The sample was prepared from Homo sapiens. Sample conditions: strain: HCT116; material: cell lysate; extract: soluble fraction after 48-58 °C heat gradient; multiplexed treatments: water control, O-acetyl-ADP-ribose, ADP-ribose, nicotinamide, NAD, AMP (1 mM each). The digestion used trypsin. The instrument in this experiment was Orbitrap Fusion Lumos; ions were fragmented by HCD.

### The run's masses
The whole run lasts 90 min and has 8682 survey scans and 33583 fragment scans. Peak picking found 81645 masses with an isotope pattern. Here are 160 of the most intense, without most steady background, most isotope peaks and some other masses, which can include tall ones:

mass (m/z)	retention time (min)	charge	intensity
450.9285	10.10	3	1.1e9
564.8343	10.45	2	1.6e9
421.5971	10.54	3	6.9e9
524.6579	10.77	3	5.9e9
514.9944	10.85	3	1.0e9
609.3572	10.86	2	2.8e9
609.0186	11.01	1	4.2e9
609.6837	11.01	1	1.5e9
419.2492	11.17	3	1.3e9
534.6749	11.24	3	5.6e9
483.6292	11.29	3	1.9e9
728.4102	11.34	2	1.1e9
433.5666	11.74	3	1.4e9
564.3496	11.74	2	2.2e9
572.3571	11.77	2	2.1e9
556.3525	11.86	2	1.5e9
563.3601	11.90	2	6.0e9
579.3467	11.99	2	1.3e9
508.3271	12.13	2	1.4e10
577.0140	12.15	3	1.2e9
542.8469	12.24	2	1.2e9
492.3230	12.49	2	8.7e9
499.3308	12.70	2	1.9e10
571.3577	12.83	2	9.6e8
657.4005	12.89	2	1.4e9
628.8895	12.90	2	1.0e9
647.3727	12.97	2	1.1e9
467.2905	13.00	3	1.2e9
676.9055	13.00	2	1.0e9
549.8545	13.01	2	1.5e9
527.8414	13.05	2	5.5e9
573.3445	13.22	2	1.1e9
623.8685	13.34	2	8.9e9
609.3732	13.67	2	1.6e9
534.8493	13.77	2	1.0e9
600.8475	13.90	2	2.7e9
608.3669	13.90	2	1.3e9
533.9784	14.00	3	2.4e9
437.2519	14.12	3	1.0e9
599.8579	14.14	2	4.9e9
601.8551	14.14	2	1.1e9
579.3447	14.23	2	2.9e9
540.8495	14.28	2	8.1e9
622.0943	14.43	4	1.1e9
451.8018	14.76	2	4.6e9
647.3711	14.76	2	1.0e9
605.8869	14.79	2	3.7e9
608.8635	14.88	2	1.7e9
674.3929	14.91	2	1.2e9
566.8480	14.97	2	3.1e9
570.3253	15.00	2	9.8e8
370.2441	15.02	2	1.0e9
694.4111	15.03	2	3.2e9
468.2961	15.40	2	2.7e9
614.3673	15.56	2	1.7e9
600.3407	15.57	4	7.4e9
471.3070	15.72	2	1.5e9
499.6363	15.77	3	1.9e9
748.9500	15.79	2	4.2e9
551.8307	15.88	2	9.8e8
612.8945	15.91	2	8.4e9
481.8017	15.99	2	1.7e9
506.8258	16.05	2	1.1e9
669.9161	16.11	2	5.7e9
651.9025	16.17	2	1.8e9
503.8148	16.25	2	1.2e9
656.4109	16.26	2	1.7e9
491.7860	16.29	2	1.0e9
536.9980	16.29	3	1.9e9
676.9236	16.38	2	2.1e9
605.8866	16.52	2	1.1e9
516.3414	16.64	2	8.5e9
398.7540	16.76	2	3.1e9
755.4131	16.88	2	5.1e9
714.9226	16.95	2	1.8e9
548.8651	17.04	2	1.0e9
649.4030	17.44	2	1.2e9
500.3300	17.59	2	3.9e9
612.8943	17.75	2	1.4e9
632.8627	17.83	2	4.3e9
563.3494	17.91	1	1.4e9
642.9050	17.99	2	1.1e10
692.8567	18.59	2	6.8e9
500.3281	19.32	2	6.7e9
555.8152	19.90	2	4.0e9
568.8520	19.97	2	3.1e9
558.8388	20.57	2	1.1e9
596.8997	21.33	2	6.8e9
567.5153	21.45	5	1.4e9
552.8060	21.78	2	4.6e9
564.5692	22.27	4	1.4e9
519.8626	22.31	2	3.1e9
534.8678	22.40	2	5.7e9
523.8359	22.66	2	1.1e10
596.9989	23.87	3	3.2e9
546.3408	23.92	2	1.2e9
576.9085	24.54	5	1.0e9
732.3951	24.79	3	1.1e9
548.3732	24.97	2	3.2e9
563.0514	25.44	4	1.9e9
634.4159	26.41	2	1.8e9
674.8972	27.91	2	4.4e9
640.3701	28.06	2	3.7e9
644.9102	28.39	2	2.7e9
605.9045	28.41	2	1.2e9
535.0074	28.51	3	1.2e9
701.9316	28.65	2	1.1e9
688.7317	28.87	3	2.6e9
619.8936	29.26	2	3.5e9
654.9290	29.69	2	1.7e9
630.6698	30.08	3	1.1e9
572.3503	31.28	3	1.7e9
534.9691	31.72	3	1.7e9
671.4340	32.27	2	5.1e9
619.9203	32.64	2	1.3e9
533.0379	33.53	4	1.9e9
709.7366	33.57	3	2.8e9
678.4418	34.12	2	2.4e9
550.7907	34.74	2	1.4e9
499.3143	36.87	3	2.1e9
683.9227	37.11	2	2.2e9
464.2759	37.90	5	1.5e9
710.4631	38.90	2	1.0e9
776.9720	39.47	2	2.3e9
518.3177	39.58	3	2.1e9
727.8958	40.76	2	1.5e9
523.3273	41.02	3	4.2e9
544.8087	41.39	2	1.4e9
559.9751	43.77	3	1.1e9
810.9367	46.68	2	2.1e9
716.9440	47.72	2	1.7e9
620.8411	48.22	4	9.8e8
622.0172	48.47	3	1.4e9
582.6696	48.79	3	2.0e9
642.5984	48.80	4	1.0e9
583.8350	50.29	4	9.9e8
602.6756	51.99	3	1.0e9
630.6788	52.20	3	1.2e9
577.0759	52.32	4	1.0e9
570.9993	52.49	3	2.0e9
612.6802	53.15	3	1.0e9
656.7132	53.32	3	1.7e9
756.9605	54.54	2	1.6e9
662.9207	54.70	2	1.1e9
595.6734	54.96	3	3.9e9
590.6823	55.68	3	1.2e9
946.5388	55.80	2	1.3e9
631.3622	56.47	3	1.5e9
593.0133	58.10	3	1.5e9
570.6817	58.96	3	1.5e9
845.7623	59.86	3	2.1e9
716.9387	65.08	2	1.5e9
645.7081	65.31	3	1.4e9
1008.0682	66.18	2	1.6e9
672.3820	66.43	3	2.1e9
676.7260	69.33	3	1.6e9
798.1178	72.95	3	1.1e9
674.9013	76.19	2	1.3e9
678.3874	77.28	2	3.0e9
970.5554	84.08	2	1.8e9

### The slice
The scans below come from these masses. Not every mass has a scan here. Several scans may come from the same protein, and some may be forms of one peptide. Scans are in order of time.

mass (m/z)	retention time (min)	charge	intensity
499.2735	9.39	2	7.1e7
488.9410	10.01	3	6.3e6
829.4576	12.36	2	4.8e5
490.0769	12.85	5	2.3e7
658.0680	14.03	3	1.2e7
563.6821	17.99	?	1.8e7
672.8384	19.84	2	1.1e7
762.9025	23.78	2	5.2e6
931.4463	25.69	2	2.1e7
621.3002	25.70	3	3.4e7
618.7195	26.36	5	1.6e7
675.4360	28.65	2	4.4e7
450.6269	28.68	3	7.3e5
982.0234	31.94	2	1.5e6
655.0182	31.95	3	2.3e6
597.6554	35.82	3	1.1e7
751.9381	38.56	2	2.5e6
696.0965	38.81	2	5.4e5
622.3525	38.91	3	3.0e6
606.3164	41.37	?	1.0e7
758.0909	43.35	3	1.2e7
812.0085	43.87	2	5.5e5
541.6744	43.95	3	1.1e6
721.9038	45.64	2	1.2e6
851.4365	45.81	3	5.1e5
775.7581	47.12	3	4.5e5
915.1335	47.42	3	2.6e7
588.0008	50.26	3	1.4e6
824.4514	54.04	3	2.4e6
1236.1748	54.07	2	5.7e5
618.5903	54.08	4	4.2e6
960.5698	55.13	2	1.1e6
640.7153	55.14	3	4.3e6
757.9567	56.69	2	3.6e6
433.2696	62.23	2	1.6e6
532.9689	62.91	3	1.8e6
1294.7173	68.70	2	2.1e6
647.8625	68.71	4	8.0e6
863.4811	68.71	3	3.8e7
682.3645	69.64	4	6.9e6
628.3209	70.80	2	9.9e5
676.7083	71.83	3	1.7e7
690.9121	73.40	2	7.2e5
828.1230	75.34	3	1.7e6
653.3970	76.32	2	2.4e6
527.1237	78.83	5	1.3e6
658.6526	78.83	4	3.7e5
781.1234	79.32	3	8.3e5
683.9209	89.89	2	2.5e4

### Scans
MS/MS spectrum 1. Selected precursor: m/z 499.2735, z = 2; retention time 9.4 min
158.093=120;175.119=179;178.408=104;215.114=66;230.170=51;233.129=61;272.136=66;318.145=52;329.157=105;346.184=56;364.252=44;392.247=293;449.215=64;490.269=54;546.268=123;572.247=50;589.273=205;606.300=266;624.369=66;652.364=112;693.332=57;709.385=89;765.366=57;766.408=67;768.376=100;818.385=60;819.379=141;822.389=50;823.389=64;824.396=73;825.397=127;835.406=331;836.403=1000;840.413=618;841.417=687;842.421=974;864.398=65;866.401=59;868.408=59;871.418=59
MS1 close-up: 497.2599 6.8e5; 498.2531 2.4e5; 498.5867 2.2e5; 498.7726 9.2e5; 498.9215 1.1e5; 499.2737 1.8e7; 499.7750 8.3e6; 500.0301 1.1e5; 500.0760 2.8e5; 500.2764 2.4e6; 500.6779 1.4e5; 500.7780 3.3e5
Marked peaks:
175.119  y1 +R
346.184  y4 +GGG
606.300  y6 +PY
392.247  b1 +[+304.2071]-S
652.364  b3 +PY
709.385  b4 +G
766.408  b5 +G
158.093  y1-NH3
215.114  y2-NH3
272.136  y3-NH3
329.157  y4-NH3
589.273  y6-NH3
364.252  a1
624.369  a3
490.269  parent-H2O^2+
318.145  int PYG
Putative IDs:
#1 [+304.2071]-SPYGGGR [98%]

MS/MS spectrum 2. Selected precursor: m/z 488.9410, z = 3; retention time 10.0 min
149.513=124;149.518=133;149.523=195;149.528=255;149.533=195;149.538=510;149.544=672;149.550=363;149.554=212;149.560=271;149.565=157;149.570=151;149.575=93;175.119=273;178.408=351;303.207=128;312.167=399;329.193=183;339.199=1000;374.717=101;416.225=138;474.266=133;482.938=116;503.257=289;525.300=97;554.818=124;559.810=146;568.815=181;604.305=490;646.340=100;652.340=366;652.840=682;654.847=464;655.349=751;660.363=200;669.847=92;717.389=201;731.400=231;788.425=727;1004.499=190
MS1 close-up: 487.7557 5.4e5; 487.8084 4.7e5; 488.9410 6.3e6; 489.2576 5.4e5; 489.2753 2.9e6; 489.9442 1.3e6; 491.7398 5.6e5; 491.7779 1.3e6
Marked peaks:
175.119  y1 +R
329.193  y3 +PG
416.225  y4 +S
503.257  y5 +S
604.305  y6 +T
717.389  y7 +L
788.425  y8 +A
1004.499  y10 +TD
339.199  b3^2+ +[+304.2071]-RTD
374.717  b4^2+ +A
525.300  b7^2+ +LTS
568.815  b8^2+ +S
312.167  y3-NH3
660.363  b3-NH3
731.400  b4-NH3
559.810  b8-H2O^2+
482.938  parent-H2O^3+
Putative IDs:
#1 [+304.2071]-RTDALTSSPGR [99%]

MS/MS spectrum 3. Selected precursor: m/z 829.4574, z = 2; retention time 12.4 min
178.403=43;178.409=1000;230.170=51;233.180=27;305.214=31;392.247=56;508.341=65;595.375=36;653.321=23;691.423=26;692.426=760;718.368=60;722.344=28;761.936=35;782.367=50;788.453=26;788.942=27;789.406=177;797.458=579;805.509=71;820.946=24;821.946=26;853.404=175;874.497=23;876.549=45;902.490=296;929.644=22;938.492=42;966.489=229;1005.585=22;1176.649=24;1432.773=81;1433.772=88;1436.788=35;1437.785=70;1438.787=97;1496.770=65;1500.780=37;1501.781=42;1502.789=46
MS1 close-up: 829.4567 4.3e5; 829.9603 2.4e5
Marked peaks:
508.341  y2 +GK[+304.2071]
595.375  y3 +S
692.426  y4 +P
805.509  y5 +I
876.549  y6 +A
1005.585  y7 +E
392.247  b1 +[+304.2071]-S
653.321  b3 +M[+15.9949]N
782.367  b4 +E
853.404  b5 +A
966.489  b6 +I
718.368  b4-CH4SO
789.406  b5-CH4SO
902.490  b6-CH4SO
938.492  a6
797.458  parent-CH4SO^2+
820.946  parent-NH3^2+
305.214  cleaved tag
Putative IDs:
#1 [+304.2071]-SM[+15.9949]NEAIPSGK[+304.2071] [99%]

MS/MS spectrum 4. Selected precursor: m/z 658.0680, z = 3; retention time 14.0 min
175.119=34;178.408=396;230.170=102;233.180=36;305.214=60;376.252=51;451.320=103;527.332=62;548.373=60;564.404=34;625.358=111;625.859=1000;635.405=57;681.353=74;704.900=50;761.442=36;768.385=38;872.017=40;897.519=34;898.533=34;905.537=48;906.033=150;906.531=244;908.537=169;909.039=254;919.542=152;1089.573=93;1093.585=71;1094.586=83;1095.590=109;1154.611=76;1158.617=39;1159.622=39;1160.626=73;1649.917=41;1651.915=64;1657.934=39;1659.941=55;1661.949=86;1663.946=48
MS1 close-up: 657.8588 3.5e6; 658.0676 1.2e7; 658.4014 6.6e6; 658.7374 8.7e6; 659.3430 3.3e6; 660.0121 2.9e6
Marked peaks:
451.320  y1 +K[+304.2071]
564.404  y2 +I
919.542  y5 +PEE
376.252  b1 +[+304.2071]-A
527.332  b5^2+
704.900  b8^2+ +PEE
761.442  b9^2+ +I
305.214  cleaved tag
Putative IDs:
#1 [+304.2071]-AASSK[+304.2071]PEEIK[+304.2071] [90%]

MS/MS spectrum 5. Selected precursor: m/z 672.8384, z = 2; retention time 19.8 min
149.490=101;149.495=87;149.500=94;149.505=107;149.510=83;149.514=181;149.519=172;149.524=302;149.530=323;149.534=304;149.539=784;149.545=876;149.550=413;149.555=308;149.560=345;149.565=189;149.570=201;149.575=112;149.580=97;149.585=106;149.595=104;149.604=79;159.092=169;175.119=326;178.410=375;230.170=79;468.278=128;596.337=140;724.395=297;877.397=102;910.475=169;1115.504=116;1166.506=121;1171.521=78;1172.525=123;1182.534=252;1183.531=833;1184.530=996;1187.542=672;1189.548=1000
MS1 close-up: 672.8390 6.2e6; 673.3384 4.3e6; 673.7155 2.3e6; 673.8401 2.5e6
Marked peaks:
175.119  y1 +R
877.397  y6
468.278  b1 +[+304.2071]-Y
596.337  b2 +Q
724.395  b3 +Q
910.475  b4 +W
159.092  imm. W
Putative IDs:
#1 [+304.2071]-YQQWMER [90%]

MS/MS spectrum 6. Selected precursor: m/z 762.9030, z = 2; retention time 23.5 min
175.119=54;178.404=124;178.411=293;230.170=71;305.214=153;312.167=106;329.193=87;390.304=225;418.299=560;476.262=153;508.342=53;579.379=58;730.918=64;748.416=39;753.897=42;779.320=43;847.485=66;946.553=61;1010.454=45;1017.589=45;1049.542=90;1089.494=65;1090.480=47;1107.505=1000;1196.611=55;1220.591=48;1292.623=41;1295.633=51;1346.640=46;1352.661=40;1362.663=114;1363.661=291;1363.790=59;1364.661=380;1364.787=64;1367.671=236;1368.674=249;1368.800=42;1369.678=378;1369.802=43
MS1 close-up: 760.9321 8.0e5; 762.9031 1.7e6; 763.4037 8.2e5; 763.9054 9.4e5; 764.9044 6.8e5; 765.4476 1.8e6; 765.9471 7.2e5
Marked peaks:
175.119  y1 +R
329.193  y3 +PG
476.262  y4 +F
1010.454  y10
1107.505  y11 +P
418.299  b1 +[+304.2071]-L
1049.542  b8
1196.611  b9 +F
312.167  y3-NH3
1089.494  y11-H2O
1090.480  y11-NH3
390.304  a1
753.897  parent-H2O^2+
305.214  cleaved tag
Putative IDs:
#1 [+304.2071]-LPGSSSSEFPGR [90%]

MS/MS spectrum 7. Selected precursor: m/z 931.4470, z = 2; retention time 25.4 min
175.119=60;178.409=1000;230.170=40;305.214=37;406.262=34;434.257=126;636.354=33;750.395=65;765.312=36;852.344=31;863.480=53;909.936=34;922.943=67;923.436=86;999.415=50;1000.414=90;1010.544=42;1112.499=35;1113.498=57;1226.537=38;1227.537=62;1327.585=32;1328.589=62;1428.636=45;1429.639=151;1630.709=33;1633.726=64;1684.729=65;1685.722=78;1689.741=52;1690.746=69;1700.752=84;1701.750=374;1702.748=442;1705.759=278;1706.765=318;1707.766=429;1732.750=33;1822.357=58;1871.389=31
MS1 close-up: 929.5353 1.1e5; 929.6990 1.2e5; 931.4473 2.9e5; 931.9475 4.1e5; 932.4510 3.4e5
Marked peaks:
175.119  y1 +R
765.312  y6
852.344  y7 +S
999.415  y8 +F
1112.499  y9 +I
1226.537  y10 +N
1327.585  y11 +T
1428.636  y12 +T
434.257  b1 +[+304.2071]-E
636.354  b3 +TT
750.395  b4 +N
863.480  b5 +I
1010.544  b6 +F
406.262  a1
305.214  cleaved tag
Putative IDs:
#1 [+304.2071]-ETTNIFSNC[+57.0215]GC[+57.0215]VR [99%]

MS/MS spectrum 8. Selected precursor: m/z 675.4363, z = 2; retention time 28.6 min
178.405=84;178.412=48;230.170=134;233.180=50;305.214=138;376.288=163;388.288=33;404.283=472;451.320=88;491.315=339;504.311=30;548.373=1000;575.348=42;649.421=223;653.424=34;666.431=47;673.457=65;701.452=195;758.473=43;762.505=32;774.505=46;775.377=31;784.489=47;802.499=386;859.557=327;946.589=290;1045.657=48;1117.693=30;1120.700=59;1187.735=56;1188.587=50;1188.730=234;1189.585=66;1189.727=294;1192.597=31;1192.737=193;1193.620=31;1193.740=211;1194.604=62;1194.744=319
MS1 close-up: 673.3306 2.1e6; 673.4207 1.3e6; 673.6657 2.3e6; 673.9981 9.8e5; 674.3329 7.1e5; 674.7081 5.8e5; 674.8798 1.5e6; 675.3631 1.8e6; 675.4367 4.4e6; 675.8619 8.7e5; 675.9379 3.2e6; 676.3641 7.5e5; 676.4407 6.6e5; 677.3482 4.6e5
Marked peaks:
451.320  y1 +K[+304.2071]
548.373  y2 +P
649.421  y3 +T
762.505  y4 +L
859.557  y5 +P
946.589  y6 +S
404.283  b1 +[+304.2071]-V
491.315  b2 +S
701.452  b4 +PL
802.499  b5 +T
784.489  b5-H2O
376.288  a1
673.457  a4
774.505  a5
666.431  parent-H2O^2+
305.214  cleaved tag
Putative IDs:
#1 [+304.2071]-VSPLTPK[+304.2071] [99%]

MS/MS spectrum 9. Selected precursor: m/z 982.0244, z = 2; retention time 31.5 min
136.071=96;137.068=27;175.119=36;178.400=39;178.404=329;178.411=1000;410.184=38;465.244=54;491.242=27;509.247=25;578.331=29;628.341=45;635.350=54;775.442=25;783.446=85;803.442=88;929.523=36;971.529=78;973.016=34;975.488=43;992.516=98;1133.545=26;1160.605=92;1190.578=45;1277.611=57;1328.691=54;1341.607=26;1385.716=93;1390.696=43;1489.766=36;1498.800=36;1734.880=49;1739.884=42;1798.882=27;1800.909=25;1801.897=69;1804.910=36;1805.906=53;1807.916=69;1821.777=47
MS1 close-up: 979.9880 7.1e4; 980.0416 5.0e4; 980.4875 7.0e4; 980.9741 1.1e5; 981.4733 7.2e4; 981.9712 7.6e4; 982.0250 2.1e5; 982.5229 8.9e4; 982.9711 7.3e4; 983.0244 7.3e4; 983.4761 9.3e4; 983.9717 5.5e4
Marked peaks:
175.119  y1 +R
992.516  y10
1160.605  y12 +PA
1328.691  y14 +PA
1385.716  y15 +G
1498.800  y16 +L
465.244  b1 +[+304.2071]-C[+57.0215]
578.331  b2 +L
635.350  b3 +G
803.442  b5 +PA
971.529  b7 +PA
975.488  y10-NH3
775.442  a5
973.016  parent-H2O^2+
Putative IDs:
#1 [+304.2071]-C[+57.0215]LGPAPAPPGPVSPEGR [90%]

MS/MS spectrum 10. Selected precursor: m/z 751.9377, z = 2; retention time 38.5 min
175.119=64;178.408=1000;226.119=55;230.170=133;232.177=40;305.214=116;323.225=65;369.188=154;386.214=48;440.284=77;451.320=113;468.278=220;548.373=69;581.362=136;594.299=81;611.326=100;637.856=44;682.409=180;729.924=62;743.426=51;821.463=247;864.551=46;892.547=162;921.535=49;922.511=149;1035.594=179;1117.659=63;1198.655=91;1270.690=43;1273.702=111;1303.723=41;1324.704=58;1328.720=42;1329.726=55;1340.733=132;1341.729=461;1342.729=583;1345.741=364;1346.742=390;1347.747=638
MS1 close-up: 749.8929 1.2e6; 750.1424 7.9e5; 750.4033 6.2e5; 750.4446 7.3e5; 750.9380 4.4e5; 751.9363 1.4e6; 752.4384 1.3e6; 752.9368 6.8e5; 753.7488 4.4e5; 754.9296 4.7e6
Marked peaks:
175.119  y1 +R
386.214  y3 +PN
611.326  y5 +PQ
821.463  y7 +PL
922.511  y8 +T
1035.594  y9 +L
468.278  b1 +[+304.2071]-Y
581.362  b2 +L
682.409  b3 +T
892.547  b5 +PL
1117.659  b7 +PQ
369.188  y3-NH3
594.299  y5-NH3
440.284  a1
864.551  a5
743.426  parent-NH3^2+
305.214  cleaved tag
Putative IDs:
#1 [+304.2071]-YLTPLPQPNR [99%]

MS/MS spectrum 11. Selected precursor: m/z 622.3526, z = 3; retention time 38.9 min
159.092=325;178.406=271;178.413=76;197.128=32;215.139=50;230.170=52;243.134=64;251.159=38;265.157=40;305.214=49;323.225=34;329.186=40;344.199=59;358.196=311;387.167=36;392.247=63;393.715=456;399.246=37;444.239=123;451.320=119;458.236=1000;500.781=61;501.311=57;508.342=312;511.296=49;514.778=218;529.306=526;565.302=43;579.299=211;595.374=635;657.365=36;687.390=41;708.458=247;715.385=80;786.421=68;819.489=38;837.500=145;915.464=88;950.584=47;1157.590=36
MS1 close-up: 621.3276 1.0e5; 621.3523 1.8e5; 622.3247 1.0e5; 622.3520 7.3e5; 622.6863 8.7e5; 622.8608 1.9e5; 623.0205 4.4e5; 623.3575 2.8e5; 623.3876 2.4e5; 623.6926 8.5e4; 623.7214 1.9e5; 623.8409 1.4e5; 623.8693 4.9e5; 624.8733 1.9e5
Marked peaks:
451.320  y1 +K[+304.2071]
508.342  y2 +G
595.374  y3 +S
708.458  y4 +I
837.500  y5 +E
950.584  y6 +L
392.247  b1 +[+304.2071]-S
529.306  b2 +H
265.157  b2^2+
715.385  b3 +W
358.196  b3^2+
786.421  b4 +A
393.715  b4^2+
915.464  b5 +E
458.236  b5^2+
514.778  b6^2+ +L
1157.590  b7 +E
579.299  b7^2+
819.489  y5-H2O
511.296  b2-H2O
501.311  a2
687.390  a3
215.139  int EL-CO
243.134  int EL
387.167  int WAE
159.092  imm. W
305.214  cleaved tag
Putative IDs:
#1 [+304.2071]-SHWAELEISGK[+304.2071] [99%]

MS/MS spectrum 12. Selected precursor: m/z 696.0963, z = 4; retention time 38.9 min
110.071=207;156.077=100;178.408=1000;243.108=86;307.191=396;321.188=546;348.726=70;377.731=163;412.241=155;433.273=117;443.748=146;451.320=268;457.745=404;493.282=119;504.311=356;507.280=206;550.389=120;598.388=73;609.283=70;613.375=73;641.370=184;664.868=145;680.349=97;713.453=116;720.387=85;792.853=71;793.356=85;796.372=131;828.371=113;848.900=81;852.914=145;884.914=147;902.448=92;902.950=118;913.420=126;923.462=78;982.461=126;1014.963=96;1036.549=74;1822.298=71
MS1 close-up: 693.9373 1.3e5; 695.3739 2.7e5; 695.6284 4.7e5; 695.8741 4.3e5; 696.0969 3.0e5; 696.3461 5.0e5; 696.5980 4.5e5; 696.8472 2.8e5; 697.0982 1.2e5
Marked peaks:
451.320  y1 +K[+304.2071]
550.389  y2 +V
713.453  y3 +Y
792.853  y10^2+
828.371  y11^2+ +A
884.914  y12^2+ +L
433.273  b1 +[+304.2071]-Q
504.311  b2 +A
641.370  b3 +H
321.188  b3^2+
377.731  b4^2+ +L
457.745  b5^2+ +C[+57.0215]
507.280  b6^2+ +V
796.372  y11-CH4SO^2+
852.914  y12-CH4SO^2+
613.375  a3
110.071  imm. H
793.356  y10^2+ 13C
Putative IDs:
#1 [+304.2071]-QAHLC[+57.0215]VLASNC[+57.0215]DEPM[+15.9949]YVK[+304.2071] plus a sodium ion in place of a proton (+21.982 Da), site not determined [90%]

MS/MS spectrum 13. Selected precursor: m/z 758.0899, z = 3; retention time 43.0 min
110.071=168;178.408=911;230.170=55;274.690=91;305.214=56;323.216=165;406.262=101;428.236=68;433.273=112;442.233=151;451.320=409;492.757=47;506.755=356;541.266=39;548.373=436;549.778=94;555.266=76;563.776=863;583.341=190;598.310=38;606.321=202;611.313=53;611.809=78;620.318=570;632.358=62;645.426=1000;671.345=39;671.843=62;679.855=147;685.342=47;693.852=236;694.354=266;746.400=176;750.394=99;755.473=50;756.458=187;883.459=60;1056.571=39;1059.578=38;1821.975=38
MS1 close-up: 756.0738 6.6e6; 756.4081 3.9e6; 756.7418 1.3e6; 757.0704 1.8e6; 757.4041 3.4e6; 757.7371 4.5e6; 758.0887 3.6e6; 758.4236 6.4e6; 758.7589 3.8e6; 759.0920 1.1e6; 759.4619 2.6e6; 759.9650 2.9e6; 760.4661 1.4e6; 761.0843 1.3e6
Marked peaks:
451.320  y1 +K[+304.2071]
548.373  y2 +P
274.690  y2^2+
645.426  y3 +P
323.216  y3^2+
406.262  b1 +[+304.2071]-T
632.358  b3 +PE
746.400  b4 +N
883.459  b5 +H
442.233  b5^2+
506.755  b6^2+ +E
563.776  b7^2+ +N
620.318  b8^2+ +L
693.852  b9^2+ +F
750.394  b10^2+ +L
755.473  y4-H2O
756.458  y4-NH3
555.266  b7-NH3^2+
611.313  b8-H2O^2+
611.809  b8-NH3^2+
685.342  b9-NH3^2+
110.071  imm. H
305.214  cleaved tag
694.354  b9^2+ 13C
Putative IDs:
#1 [+304.2071]-TPENHENLFLQPPK[+304.2071] [99%]

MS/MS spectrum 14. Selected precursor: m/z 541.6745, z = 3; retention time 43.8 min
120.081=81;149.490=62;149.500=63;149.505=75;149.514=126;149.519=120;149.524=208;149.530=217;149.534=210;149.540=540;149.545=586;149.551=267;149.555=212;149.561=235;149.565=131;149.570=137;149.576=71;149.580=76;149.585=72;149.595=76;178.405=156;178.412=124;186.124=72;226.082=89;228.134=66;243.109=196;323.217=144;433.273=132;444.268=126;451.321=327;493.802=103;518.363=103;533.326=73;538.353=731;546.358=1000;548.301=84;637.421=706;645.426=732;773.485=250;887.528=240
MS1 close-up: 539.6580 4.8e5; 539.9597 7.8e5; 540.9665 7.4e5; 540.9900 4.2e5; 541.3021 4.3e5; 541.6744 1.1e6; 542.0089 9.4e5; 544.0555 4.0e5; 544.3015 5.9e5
Marked peaks:
451.321  y1 +K[+304.2071]
538.353  y2 +S
637.421  y3 +V
433.273  b2 +[+304.2071]-AG
546.358  b3 +L
645.426  b4 +V
773.485  b5 +Q
887.528  b6 +N
518.363  a3
228.134  int VQ
243.109  int QN
Putative IDs:
#1 [+304.2071]-AGLVQNVVSK[+304.2071] [99%]

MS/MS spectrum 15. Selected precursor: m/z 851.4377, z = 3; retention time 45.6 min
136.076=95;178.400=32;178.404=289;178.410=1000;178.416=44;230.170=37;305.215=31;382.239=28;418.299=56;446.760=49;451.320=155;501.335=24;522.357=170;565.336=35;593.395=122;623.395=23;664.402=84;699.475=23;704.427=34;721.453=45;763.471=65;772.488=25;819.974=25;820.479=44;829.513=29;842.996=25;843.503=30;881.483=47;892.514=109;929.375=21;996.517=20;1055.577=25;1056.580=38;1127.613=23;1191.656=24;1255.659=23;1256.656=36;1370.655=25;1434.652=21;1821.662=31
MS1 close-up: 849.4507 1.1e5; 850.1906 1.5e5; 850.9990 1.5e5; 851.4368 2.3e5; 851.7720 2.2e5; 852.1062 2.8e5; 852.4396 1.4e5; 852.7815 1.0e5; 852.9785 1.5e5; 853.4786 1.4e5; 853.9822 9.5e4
Marked peaks:
451.320  y1 +K[+304.2071]
522.357  y2 +A
593.395  y3 +A
721.453  y4 +Q
881.483  y5 +C[+57.0215]
418.299  b1 +[+304.2071]-L
565.336  b2 +M[+15.9949]
664.402  b3 +V
763.471  b4 +V
892.514  b5 +E
1055.577  b6 +Y
1255.659  b8 +AE
704.427  y4-NH3
501.335  b2-CH4SO
699.475  b4-CH4SO
1191.656  b8-CH4SO
136.076  imm. Y
305.215  cleaved tag
Putative IDs:
#1 [+304.2071]-LM[+15.9949]VVEYAESTNNC[+57.0215]QAAK[+304.2071] [99%]

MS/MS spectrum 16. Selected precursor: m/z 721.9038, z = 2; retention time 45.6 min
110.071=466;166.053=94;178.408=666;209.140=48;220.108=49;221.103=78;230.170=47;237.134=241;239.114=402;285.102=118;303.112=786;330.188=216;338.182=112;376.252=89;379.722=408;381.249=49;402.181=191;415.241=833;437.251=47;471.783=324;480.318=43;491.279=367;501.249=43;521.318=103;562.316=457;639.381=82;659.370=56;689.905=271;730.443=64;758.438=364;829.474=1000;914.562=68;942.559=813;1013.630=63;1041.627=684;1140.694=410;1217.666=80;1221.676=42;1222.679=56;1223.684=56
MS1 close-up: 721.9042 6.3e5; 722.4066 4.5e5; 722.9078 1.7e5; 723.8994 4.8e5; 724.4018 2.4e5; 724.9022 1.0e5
Marked peaks:
166.053  y1 +M[+15.9949]
303.112  y2 +H
402.181  y3 +V
501.249  y4 +V
376.252  b1 +[+304.2071]-A
491.279  b2 +D
562.316  b3 +A
659.370  b4 +P
758.438  b5 +V
829.474  b6 +A
942.559  b7 +L
1041.627  b8 +V
1140.694  b9 +V
639.381  b10^2+ +H
239.114  y2-CH4SO
285.102  y2-H2O
338.182  y3-CH4SO
437.251  y4-CH4SO
730.443  a5
914.562  a7
1013.630  a8
689.905  parent-CH4SO^2+
209.140  int VH-CO
237.134  int VH
381.249  int PVAL
480.318  int PVALV
110.071  imm. H
Putative IDs:
#1 [+304.2071]-ADAPVALVVHM[+15.9949] [95%]

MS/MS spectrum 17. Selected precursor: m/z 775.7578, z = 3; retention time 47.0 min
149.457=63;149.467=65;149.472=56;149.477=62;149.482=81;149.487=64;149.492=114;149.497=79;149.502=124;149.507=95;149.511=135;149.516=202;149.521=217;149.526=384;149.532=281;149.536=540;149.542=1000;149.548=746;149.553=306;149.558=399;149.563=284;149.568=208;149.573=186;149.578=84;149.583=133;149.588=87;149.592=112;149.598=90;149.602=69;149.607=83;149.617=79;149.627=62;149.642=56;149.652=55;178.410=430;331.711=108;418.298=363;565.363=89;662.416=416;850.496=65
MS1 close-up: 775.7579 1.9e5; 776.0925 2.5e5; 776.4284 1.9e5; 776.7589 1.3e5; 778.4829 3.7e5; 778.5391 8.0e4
Marked peaks:
565.363  y3 +GGK[+304.2071]
662.416  y4 +P
331.711  y4^2+
850.496  y6 +ST
418.298  b1 +[+304.2071]-L
Putative IDs:
#1 [+304.2071]-LPPYSAGDGAELSTPGGK[+304.2071] [60%]

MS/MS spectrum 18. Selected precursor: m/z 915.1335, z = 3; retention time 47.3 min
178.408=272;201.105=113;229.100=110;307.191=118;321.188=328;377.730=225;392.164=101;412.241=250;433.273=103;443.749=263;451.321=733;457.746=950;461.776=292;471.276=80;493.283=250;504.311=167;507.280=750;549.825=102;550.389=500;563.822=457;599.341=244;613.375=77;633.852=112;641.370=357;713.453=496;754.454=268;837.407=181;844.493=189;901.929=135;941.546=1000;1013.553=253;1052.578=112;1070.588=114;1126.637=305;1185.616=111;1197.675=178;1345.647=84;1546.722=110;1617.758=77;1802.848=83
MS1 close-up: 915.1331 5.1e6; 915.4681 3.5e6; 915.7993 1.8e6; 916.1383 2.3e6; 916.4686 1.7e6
Against scan 12, this peptide measures about 37.98 Da lighter. Recurring here: scan 12's b3, b3^2+, b4^2+, b5^2+, b6^2+, y1, y2 and y3.
Marked peaks:
451.321  y1 +K[+304.2071]
550.389  y2 +V
713.453  y3 +Y
844.493  y4 +M
941.546  y5 +P
471.276  y5^2+
1070.588  y6 +E
1185.616  y7 +D
1345.647  y8 +C[+57.0215]
1546.722  y10 +SN
1617.758  y11 +A
433.273  b1 +[+304.2071]-Q
504.311  b2 +A
641.370  b3 +H
321.188  b3^2+
754.454  b4 +L
377.730  b4^2+
457.746  b5^2+ +C[+57.0215]
1013.553  b6 +V
507.280  b6^2+
1126.637  b7 +L
563.822  b7^2+
1197.675  b8 +A
599.341  b8^2+
837.407  b12^2+
1802.848  b13 +E
901.929  b13^2+
1052.578  y6-H2O
633.852  b9-H2O^2+
613.375  a3
201.105  int PM-CO
229.100  int PM
392.164  int PMY
Putative IDs:
#1 [+304.2071]-QAHLC[+57.0215]VLASNC[+57.0215]DEPMYVK[+304.2071] [99%]

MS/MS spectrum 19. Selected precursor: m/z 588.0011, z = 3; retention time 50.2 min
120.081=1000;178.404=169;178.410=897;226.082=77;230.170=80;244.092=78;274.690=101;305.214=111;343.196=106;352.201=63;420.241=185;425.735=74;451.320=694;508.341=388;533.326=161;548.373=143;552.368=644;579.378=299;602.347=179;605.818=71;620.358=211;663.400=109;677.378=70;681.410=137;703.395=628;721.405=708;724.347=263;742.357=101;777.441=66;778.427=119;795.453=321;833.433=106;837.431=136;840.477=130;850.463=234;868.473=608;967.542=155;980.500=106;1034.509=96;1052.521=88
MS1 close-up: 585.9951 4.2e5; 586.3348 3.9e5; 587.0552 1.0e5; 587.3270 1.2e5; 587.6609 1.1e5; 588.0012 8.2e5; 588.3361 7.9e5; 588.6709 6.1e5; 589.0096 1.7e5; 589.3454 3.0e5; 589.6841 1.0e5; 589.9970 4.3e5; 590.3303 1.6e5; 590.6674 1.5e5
Marked peaks:
451.320  y1 +K[+304.2071]
552.368  y2 +T
681.410  y3 +E
795.453  y4 +N
420.241  b1 +[+304.2071]-D
533.326  b2 +L
620.358  b3 +S
721.405  b4 +T
868.473  b5 +F
967.542  b6 +V
663.400  y3-H2O
777.441  y4-H2O
778.427  y4-NH3
602.347  b3-H2O
703.395  b4-H2O
850.463  b5-H2O
840.477  a5
226.082  int NE-H2O
244.092  int NE
120.081  imm. F
305.214  cleaved tag
Putative IDs:
#1 [+304.2071]-DLSTFVNETK[+304.2071] [99%]

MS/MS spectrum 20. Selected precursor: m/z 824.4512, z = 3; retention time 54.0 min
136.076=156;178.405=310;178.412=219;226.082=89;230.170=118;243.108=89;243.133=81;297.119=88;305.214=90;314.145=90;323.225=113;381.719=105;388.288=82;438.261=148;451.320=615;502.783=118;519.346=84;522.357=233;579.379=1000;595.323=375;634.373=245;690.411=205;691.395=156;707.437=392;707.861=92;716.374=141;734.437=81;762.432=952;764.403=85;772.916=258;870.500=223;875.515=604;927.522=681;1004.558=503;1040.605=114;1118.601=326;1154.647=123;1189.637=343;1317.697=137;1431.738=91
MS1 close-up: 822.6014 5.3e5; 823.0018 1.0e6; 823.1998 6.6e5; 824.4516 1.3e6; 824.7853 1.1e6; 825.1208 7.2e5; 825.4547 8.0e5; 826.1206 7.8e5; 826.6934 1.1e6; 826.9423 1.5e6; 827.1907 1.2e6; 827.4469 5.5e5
Marked peaks:
451.320  y1 +K[+304.2071]
522.357  y2 +A
579.379  y3 +G
707.437  y4 +Q
870.500  y5 +Y
927.522  y6 +G
1040.605  y7 +L
1154.647  y8 +N
519.346  b2 +[+304.2071]-TL
634.373  b3 +D
691.395  b4 +G
762.432  b5 +A
875.515  b6 +L
1004.558  b7 +E
1118.601  b8 +N
1189.637  b9 +A
1317.697  b10 +Q
1431.738  b11 +N
690.411  y4-NH3
734.437  a5
243.108  int QN
243.133  int LE
314.145  int NAQ
136.076  imm. Y
305.214  cleaved tag
Putative IDs:
#1 [+304.2071]-TLDGALENAQNLGYQGAK[+304.2071] [99%]

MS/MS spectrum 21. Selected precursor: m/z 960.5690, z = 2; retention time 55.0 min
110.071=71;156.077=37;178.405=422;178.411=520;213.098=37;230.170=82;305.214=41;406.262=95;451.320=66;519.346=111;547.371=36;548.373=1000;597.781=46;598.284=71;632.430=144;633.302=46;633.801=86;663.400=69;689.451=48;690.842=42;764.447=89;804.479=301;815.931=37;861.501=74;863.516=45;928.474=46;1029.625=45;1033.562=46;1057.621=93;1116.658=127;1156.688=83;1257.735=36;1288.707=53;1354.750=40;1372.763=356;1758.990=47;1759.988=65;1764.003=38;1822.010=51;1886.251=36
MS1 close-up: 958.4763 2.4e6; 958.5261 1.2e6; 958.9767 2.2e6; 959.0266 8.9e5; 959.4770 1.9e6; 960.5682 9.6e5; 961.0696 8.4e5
Marked peaks:
451.320  y1 +K[+304.2071]
548.373  y2 +P
663.400  y3 +D
764.447  y4 +T
863.516  y5 +V
1116.658  y8 +GPV
1288.707  y10 +GD
406.262  b1 +[+304.2071]-T
519.346  b2 +L
632.430  b3 +L
689.451  b4 +G
804.479  b5 +D
861.501  b6 +G
1057.621  b8 +PV
1156.688  b9 +V
1257.735  b10 +T
1372.763  b11 +D
1354.750  b11-H2O
1029.625  a8
305.214  cleaved tag
Putative IDs:
#1 [+304.2071]-TLLGDGPVVTDPK[+304.2071] [99%]

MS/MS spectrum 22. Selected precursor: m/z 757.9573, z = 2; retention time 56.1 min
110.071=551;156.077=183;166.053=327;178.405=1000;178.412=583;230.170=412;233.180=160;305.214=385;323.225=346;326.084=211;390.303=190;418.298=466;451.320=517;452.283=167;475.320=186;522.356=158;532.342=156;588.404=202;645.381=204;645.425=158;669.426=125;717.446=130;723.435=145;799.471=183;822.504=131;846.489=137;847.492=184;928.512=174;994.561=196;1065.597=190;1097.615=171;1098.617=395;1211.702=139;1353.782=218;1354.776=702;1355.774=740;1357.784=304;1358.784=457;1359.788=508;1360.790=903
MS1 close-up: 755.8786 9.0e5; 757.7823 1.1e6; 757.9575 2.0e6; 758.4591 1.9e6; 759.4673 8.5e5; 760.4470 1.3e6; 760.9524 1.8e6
Marked peaks:
451.320  y1 +K[+304.2071]
522.356  y2 +A
669.426  y3 +F
1097.615  y7
418.298  b1 +[+304.2071]-I
475.320  b2 +G
588.404  b3 +I
717.446  b4 +E
846.489  b5 +E
390.303  a1
305.214  cleaved tag
Putative IDs:
#1 [+304.2071]-IGIEEFAK[+304.2071] [99%]

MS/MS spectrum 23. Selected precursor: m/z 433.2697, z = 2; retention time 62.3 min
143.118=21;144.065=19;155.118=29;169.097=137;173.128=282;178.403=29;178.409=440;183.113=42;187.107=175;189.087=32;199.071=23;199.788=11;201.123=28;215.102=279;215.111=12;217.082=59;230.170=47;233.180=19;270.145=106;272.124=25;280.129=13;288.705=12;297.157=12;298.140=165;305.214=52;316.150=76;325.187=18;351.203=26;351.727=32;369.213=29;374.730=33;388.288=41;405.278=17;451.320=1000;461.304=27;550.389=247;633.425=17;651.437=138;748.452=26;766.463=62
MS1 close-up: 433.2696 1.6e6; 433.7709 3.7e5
Marked peaks: -
Putative IDs: no peptide assigned

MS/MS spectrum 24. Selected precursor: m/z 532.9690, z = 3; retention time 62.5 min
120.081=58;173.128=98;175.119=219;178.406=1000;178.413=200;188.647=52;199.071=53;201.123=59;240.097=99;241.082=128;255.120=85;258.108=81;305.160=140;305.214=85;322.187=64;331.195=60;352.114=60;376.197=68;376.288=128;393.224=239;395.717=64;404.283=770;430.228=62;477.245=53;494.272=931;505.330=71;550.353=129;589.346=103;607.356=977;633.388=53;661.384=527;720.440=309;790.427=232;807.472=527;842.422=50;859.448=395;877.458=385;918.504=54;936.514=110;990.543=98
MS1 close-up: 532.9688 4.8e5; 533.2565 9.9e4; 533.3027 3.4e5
Marked peaks:
175.119  y1 +R
322.187  y2 +F
393.224  y3 +A
494.272  y4 +T
607.356  y5 +L
720.440  y6 +L
807.472  y7 +S
936.514  y8 +E
404.283  b1 +[+304.2071]-V
661.384  b3 +EQ
790.427  b4 +E
877.458  b5 +S
990.543  b6 +L
305.160  y2-NH3
376.197  y3-NH3
477.245  y4-NH3
589.346  y5-H2O
918.504  y8-H2O
859.448  b5-H2O
376.288  a1
505.330  a2
633.388  a3
173.128  int SL-CO
201.123  int SL
240.097  int EQ-H2O
258.108  int EQ
120.081  imm. F
305.214  cleaved tag
Putative IDs:
#1 [+304.2071]-VEQESLLTAFR [99%]

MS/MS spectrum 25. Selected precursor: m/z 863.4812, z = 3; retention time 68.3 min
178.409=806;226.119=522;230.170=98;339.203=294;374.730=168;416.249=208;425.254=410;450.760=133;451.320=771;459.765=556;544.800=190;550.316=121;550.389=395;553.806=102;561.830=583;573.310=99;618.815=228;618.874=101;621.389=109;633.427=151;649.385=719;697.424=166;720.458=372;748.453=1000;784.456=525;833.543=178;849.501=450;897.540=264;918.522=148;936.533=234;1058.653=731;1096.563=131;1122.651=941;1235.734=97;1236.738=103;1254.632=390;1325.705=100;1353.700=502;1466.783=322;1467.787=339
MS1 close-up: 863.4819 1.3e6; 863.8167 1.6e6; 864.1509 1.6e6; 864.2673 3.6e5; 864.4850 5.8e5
Marked peaks:
451.320  y1 +K[+304.2071]
550.389  y2 +V
697.424  y3 +M[+15.9949]
784.456  y4 +S
897.540  y5 +L
1122.651  y7 +PQ
561.830  y7^2+
1235.734  y8 +L
550.316  b3 +[+304.2071]-TSG
649.385  b4 +V
748.453  b5 +V
849.501  b6 +T
936.533  b7 +S
1096.563  b8 +C[+57.0215]
1254.632  b10 +TG
1353.700  b11 +V
1466.783  b12 +L
633.427  y3-CH4SO
833.543  y5-CH4SO
1058.653  y7-CH4SO
918.522  b7-H2O
621.389  a4
720.458  a5
1325.705  a11
226.119  int PQ
339.203  int LPQ
1236.738  y8 13C
1467.787  b12 13C
Putative IDs:
#1 [+304.2071]-TSGVVTSC[+57.0215]TGVLPQLSM[+15.9949]VK[+304.2071] [99%]

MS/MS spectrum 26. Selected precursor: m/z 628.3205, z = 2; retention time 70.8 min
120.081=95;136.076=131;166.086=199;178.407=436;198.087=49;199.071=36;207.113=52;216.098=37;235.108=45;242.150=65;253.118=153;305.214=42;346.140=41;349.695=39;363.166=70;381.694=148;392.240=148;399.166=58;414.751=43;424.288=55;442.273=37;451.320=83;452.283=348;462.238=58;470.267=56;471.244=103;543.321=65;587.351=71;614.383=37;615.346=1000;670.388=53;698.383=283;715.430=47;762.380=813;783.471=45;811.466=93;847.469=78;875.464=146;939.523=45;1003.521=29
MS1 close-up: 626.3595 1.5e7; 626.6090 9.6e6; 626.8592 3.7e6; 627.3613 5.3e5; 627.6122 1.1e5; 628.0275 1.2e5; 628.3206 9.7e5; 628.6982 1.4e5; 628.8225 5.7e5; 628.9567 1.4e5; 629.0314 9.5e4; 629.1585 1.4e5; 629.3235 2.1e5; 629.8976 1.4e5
Marked peaks:
166.086  y1 +F
253.118  y2 +S
452.283  b1 +[+304.2071]-F
615.346  b2 +Y
762.380  b3 +M[+15.9949]
875.464  b4 +I
1003.521  b5 +Q
235.108  y2-H2O
363.166  y3-H2O
698.383  b3-CH4SO
811.466  b4-CH4SO
939.523  b5-CH4SO
424.288  a1
587.351  a2
847.469  a4
198.087  int QS-H2O
216.098  int QS
242.150  int IQ
120.081  imm. F
136.076  imm. Y
305.214  cleaved tag
Putative IDs:
#1 [+304.2071]-FYM[+15.9949]IQSF [99%]

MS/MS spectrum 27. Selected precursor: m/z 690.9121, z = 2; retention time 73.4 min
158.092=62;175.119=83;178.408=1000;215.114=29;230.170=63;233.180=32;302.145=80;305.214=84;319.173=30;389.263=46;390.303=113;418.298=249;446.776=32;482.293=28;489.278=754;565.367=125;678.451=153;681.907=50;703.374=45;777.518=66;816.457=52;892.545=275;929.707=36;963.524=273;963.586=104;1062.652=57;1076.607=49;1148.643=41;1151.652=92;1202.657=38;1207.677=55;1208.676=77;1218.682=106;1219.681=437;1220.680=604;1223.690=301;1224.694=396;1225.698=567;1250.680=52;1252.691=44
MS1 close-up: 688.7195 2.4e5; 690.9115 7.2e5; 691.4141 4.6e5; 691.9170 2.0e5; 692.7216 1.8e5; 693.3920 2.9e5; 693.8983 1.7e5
Marked peaks:
175.119  y1 +R
319.173  y3 +SG
489.278  y5 +AV
703.374  y7 +VD
816.457  y8 +L
963.524  y9 +F
418.298  b1 +[+304.2071]-I
565.367  b2 +F
678.451  b3 +L
777.518  b4 +V
892.545  b5 +D
963.586  b6 +A
1062.652  b7 +V
158.092  y1-NH3
215.114  y2-NH3
302.145  y3-NH3
390.303  a1
681.907  parent-H2O^2+
305.214  cleaved tag
Putative IDs:
#1 [+304.2071]-IFLVDAVSGR [99%]

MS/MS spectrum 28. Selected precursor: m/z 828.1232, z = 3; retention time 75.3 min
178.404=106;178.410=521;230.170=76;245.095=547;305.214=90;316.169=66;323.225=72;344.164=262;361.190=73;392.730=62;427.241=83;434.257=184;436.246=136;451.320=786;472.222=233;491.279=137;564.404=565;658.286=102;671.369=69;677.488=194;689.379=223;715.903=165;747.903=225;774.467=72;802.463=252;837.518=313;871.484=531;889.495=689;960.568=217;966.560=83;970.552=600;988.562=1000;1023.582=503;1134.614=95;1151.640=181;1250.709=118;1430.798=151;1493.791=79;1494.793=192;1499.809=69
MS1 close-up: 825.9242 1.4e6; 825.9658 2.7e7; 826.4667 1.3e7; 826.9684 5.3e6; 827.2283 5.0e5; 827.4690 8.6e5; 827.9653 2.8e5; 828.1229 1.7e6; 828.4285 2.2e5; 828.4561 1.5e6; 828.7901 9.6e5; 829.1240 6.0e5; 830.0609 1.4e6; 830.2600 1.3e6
Marked peaks:
451.320  y1 +K[+304.2071]
564.404  y2 +L
677.488  y3 +L
837.518  y4 +C[+57.0215]
966.560  y5 +E
1023.582  y6 +G
1151.640  y7 +Q
1250.709  y8 +V
1494.793  y10 +PM[+15.9949]
747.903  y10^2+
434.257  b1 +[+304.2071]-E
491.279  b2 +G
689.379  b4 +PT
802.463  b5 +L
889.495  b6 +S
988.562  b7 +V
1134.614  y7-NH3
1430.798  y10-CH4SO
715.903  y10-CH4SO^2+
671.369  b4-H2O
871.484  b6-H2O
970.552  b7-H2O
774.467  a5
960.568  a7
245.095  int PM[+15.9949]
344.164  int VPM[+15.9949]
472.222  int PM[+15.9949]VQ
658.286  int PM[+15.9949]VQGE
305.214  cleaved tag
Putative IDs:
#1 [+304.2071]-EGPTLSVPM[+15.9949]VQGEC[+57.0215]LLK[+304.2071] [99%]

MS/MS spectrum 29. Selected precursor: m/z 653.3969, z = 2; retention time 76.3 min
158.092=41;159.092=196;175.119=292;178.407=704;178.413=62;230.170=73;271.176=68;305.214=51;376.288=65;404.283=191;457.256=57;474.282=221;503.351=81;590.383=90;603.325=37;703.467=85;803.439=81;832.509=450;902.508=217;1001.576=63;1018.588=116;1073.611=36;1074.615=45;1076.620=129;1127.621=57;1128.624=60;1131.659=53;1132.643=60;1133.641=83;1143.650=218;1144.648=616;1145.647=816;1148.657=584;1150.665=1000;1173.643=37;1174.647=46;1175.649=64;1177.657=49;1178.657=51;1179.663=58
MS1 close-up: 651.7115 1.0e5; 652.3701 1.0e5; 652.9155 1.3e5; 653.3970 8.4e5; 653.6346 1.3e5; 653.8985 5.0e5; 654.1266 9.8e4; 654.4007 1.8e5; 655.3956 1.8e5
Marked peaks:
175.119  y1 +R
474.282  y3 +WL
603.325  y4 +E
803.439  y6 +SL
902.508  y7 +V
404.283  b1 +[+304.2071]-V
503.351  b2 +V
590.383  b3 +S
703.467  b4 +L
832.509  b5 +E
1018.588  b6 +W
158.092  y1-NH3
271.176  y2-NH3
457.256  y3-NH3
376.288  a1
159.092  imm. W
305.214  cleaved tag
Putative IDs:
#1 [+304.2071]-VVSLEWLR [99%]

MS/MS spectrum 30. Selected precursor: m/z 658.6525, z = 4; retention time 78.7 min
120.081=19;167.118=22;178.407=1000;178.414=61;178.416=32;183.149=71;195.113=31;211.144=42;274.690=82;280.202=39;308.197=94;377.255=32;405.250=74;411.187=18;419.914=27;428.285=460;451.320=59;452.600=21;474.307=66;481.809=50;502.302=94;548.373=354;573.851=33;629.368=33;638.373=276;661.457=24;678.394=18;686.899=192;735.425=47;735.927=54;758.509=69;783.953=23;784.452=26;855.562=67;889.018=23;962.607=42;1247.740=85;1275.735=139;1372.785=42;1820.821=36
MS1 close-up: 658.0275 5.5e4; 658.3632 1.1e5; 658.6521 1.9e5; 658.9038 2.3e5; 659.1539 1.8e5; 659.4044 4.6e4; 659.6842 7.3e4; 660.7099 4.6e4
Marked peaks:
451.320  y1 +K[+304.2071]
548.373  y2 +P
274.690  y2^2+
661.457  y3 +L
758.509  y4 +P
855.562  y5 +P
428.285  y5^2+
962.607  b6
481.809  b6^2+
573.851  b8^2+ +PS
1275.735  b9 +E
638.373  b9^2+
1372.785  b10 +P
686.899  b10^2+
735.425  b11^2+ +P
783.953  b12^2+ +P
889.018  b14^2+ +PL
629.368  b9-H2O^2+
1247.740  a9
167.118  int PP-CO
183.149  int PL-CO
195.113  int PP
211.144  int PL
308.197  int PPL
405.250  int PPPL
411.187  int PSEP
502.302  int PPPLP
735.927  b11^2+ 13C
784.452  b12^2+ 13C
Putative IDs:
#1 [+304.2071]-PRPPPLPSEPPPPLPPLPK[+304.2071] [99%]

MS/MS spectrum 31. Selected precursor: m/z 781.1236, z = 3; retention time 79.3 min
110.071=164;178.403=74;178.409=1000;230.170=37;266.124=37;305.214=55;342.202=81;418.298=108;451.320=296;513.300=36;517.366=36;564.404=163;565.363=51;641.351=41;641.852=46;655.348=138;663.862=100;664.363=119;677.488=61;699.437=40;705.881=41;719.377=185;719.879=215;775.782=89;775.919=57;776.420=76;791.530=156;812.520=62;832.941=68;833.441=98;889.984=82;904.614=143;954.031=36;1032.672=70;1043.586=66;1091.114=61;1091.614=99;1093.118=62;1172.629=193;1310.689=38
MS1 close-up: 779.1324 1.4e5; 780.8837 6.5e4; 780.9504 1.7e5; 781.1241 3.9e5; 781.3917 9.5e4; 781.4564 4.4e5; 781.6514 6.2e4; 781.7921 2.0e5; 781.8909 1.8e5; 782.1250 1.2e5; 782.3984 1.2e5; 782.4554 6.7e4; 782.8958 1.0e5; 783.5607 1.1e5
Marked peaks:
451.320  y1 +K[+304.2071]
564.404  y2 +I
677.488  y3 +L
791.530  y4 +N
904.614  y5 +I
1032.672  y6 +Q
418.298  b1 +[+304.2071]-L
517.366  b2 +V
699.437  b4 +E[-18.0106]A
812.520  b5 +L
1043.586  b7 +C[+57.0215]A
1172.629  b8 +E
655.348  b9^2+ +H
719.377  b10^2+ +Q
775.919  b11^2+ +I
832.941  b12^2+ +N
954.031  y14-NH3^2+
266.124  int HQ
110.071  imm. H
305.214  cleaved tag
719.879  b10^2+ 13C
776.420  b11^2+ 13C
833.441  b12^2+ 13C
Putative IDs:
#1 [+304.2071]-LVE[-18.0106]ALC[+57.0215]AEHQINLIK[+304.2071] [90%]

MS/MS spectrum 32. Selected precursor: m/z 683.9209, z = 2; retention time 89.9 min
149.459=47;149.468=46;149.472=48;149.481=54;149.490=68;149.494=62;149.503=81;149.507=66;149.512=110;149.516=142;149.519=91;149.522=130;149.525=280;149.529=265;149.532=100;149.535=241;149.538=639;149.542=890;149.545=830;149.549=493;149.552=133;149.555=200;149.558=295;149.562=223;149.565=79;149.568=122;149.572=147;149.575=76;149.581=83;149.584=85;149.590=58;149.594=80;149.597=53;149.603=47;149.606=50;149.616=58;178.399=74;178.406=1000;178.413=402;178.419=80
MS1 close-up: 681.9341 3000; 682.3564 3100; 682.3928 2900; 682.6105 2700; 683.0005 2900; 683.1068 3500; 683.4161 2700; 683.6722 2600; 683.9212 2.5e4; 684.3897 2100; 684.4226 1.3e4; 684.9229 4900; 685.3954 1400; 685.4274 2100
Marked peaks: -
Putative IDs: unidentified

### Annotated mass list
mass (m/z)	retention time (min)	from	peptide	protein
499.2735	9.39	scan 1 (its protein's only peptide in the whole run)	[+304.2071]-SPYGGGR	RPS9 (rests on one peptide)
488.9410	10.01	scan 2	[+304.2071]-RTDALTSSPGR	MCM2
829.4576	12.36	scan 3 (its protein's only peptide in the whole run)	[+304.2071]-SM[+15.9949]NEAIPSGK[+304.2071]	KIRREL1 (rests on one peptide)
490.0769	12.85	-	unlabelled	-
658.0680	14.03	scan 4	[+304.2071]-AASSK[+304.2071]PEEIK[+304.2071]	CCNT1
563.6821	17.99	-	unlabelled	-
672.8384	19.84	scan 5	[+304.2071]-YQQWMER	ELAC2
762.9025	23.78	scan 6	[+304.2071]-LPGSSSSEFPGR	PGGHG
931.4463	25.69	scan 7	[+304.2071]-ETTNIFSNC[+57.0215]GC[+57.0215]VR	ATXN10
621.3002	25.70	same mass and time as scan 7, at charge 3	[+304.2071]-ETTNIFSNC[+57.0215]GC[+57.0215]VR	ATXN10
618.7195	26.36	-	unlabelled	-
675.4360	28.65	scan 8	[+304.2071]-VSPLTPK[+304.2071]	KDM3B
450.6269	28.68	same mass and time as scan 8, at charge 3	[+304.2071]-VSPLTPK[+304.2071]	KDM3B
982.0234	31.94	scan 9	[+304.2071]-C[+57.0215]LGPAPAPPGPVSPEGR	ADPGK
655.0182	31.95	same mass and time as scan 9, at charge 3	[+304.2071]-C[+57.0215]LGPAPAPPGPVSPEGR	ADPGK
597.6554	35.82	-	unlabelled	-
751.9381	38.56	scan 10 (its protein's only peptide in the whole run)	[+304.2071]-YLTPLPQPNR	MGST1 (rests on one peptide)
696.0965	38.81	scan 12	[+304.2071]-QAHLC[+57.0215]VLASNC[+57.0215]DEPM[+15.9949]YVK[+304.2071] with a sodium ion in place of a proton (+21.982 Da) (unlocalised)	RPS12
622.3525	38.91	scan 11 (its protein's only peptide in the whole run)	[+304.2071]-SHWAELEISGK[+304.2071]	CNOT6 (rests on one peptide)
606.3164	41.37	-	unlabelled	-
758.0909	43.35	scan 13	[+304.2071]-TPENHENLFLQPPK[+304.2071]	KDM3B
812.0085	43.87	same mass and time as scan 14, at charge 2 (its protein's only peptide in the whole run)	[+304.2071]-AGLVQNVVSK[+304.2071]	SLC22A23 (rests on one peptide)
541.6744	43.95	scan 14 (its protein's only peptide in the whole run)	[+304.2071]-AGLVQNVVSK[+304.2071]	SLC22A23 (rests on one peptide)
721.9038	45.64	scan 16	[+304.2071]-ADAPVALVVHM[+15.9949]	ELAC2
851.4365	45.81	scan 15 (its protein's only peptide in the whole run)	[+304.2071]-LM[+15.9949]VVEYAESTNNC[+57.0215]QAAK[+304.2071]	POGK (rests on one peptide)
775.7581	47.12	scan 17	[+304.2071]-LPPYSAGDGAELSTPGGK[+304.2071] (uncertain)	RIOX2, if the peptide is right
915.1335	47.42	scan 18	[+304.2071]-QAHLC[+57.0215]VLASNC[+57.0215]DEPMYVK[+304.2071]	RPS12
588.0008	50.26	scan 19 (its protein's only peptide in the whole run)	[+304.2071]-DLSTFVNETK[+304.2071]	TACC2 (rests on one peptide)
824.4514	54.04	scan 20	[+304.2071]-TLDGALENAQNLGYQGAK[+304.2071]	PGGHG
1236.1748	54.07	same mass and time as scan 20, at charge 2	[+304.2071]-TLDGALENAQNLGYQGAK[+304.2071]	PGGHG
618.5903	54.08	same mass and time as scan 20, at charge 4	[+304.2071]-TLDGALENAQNLGYQGAK[+304.2071]	PGGHG
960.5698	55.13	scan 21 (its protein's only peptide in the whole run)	[+304.2071]-TLLGDGPVVTDPK[+304.2071]	ARHGDIB (rests on one peptide)
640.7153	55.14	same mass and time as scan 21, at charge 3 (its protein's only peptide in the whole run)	[+304.2071]-TLLGDGPVVTDPK[+304.2071]	ARHGDIB (rests on one peptide)
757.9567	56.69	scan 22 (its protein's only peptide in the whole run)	[+304.2071]-IGIEEFAK[+304.2071]	LPCAT2 (rests on one peptide)
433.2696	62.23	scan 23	unlabelled	-
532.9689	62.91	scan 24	[+304.2071]-VEQESLLTAFR	ATXN10
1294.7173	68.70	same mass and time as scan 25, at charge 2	[+304.2071]-TSGVVTSC[+57.0215]TGVLPQLSM[+15.9949]VK[+304.2071]	MCM2
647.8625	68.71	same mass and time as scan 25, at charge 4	[+304.2071]-TSGVVTSC[+57.0215]TGVLPQLSM[+15.9949]VK[+304.2071]	MCM2
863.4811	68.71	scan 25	[+304.2071]-TSGVVTSC[+57.0215]TGVLPQLSM[+15.9949]VK[+304.2071]	MCM2
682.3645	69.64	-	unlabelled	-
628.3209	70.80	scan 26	[+304.2071]-FYM[+15.9949]IQSF	CCNT1
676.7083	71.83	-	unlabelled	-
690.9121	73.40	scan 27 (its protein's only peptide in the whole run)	[+304.2071]-IFLVDAVSGR	TMEM67 (rests on one peptide)
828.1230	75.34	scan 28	[+304.2071]-EGPTLSVPM[+15.9949]VQGEC[+57.0215]LLK[+304.2071]	ELAC2
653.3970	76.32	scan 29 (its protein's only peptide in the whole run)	[+304.2071]-VVSLEWLR	UBE3C (rests on one peptide)
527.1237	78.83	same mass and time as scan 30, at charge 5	[+304.2071]-PRPPPLPSEPPPPLPPLPK[+304.2071]	CCNT1
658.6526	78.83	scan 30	[+304.2071]-PRPPPLPSEPPPPLPPLPK[+304.2071]	CCNT1
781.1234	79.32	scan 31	[+304.2071]-LVE[-18.0106]ALC[+57.0215]AEHQINLIK[+304.2071]	RPS12
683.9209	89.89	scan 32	unlabelled	-

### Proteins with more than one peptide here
- Scans 2 and 25: 2 peptides of DNA replication licensing factor MCM2 (MCM2, P49736). These scans cover residues 34-44 and 308-326 of its 904 residues.
- Scans 4, 26 and 30: 3 peptides of Cyclin-T1 (CCNT1, O60563). These scans cover residues 69-75, 472-481 and 708-726 of its 726 residues.
- Scans 5, 16 and 28: 3 peptides of Zinc phosphodiesterase ELAC protein 2 (ELAC2, Q9BQ52). These scans cover residues 333-343, 354-360 and 408-424 of its 826 residues.
- Scans 6 and 20: 2 peptides of Protein-glucosylgalactosylhydroxylysine glucosidase (PGGHG, Q32M88). These scans cover residues 328-345 and 693-704 of its 737 residues.
- Scans 7 and 24: 2 peptides of Ataxin-10 (ATXN10, Q9UBB4). These scans cover residues 123-133 and 346-358 of its 475 residues.
- Scans 8 and 13: 2 peptides of Lysine-specific demethylase 3B (KDM3B, Q7LBC6). These scans cover residues 614-627 and 1266-1272 of its 1761 residues.
- Scans 12, 18 and 31: 2 peptides of Small ribosomal subunit protein eS12 (RPS12, P25398). These scans cover residues 46-78 of its 132 residues.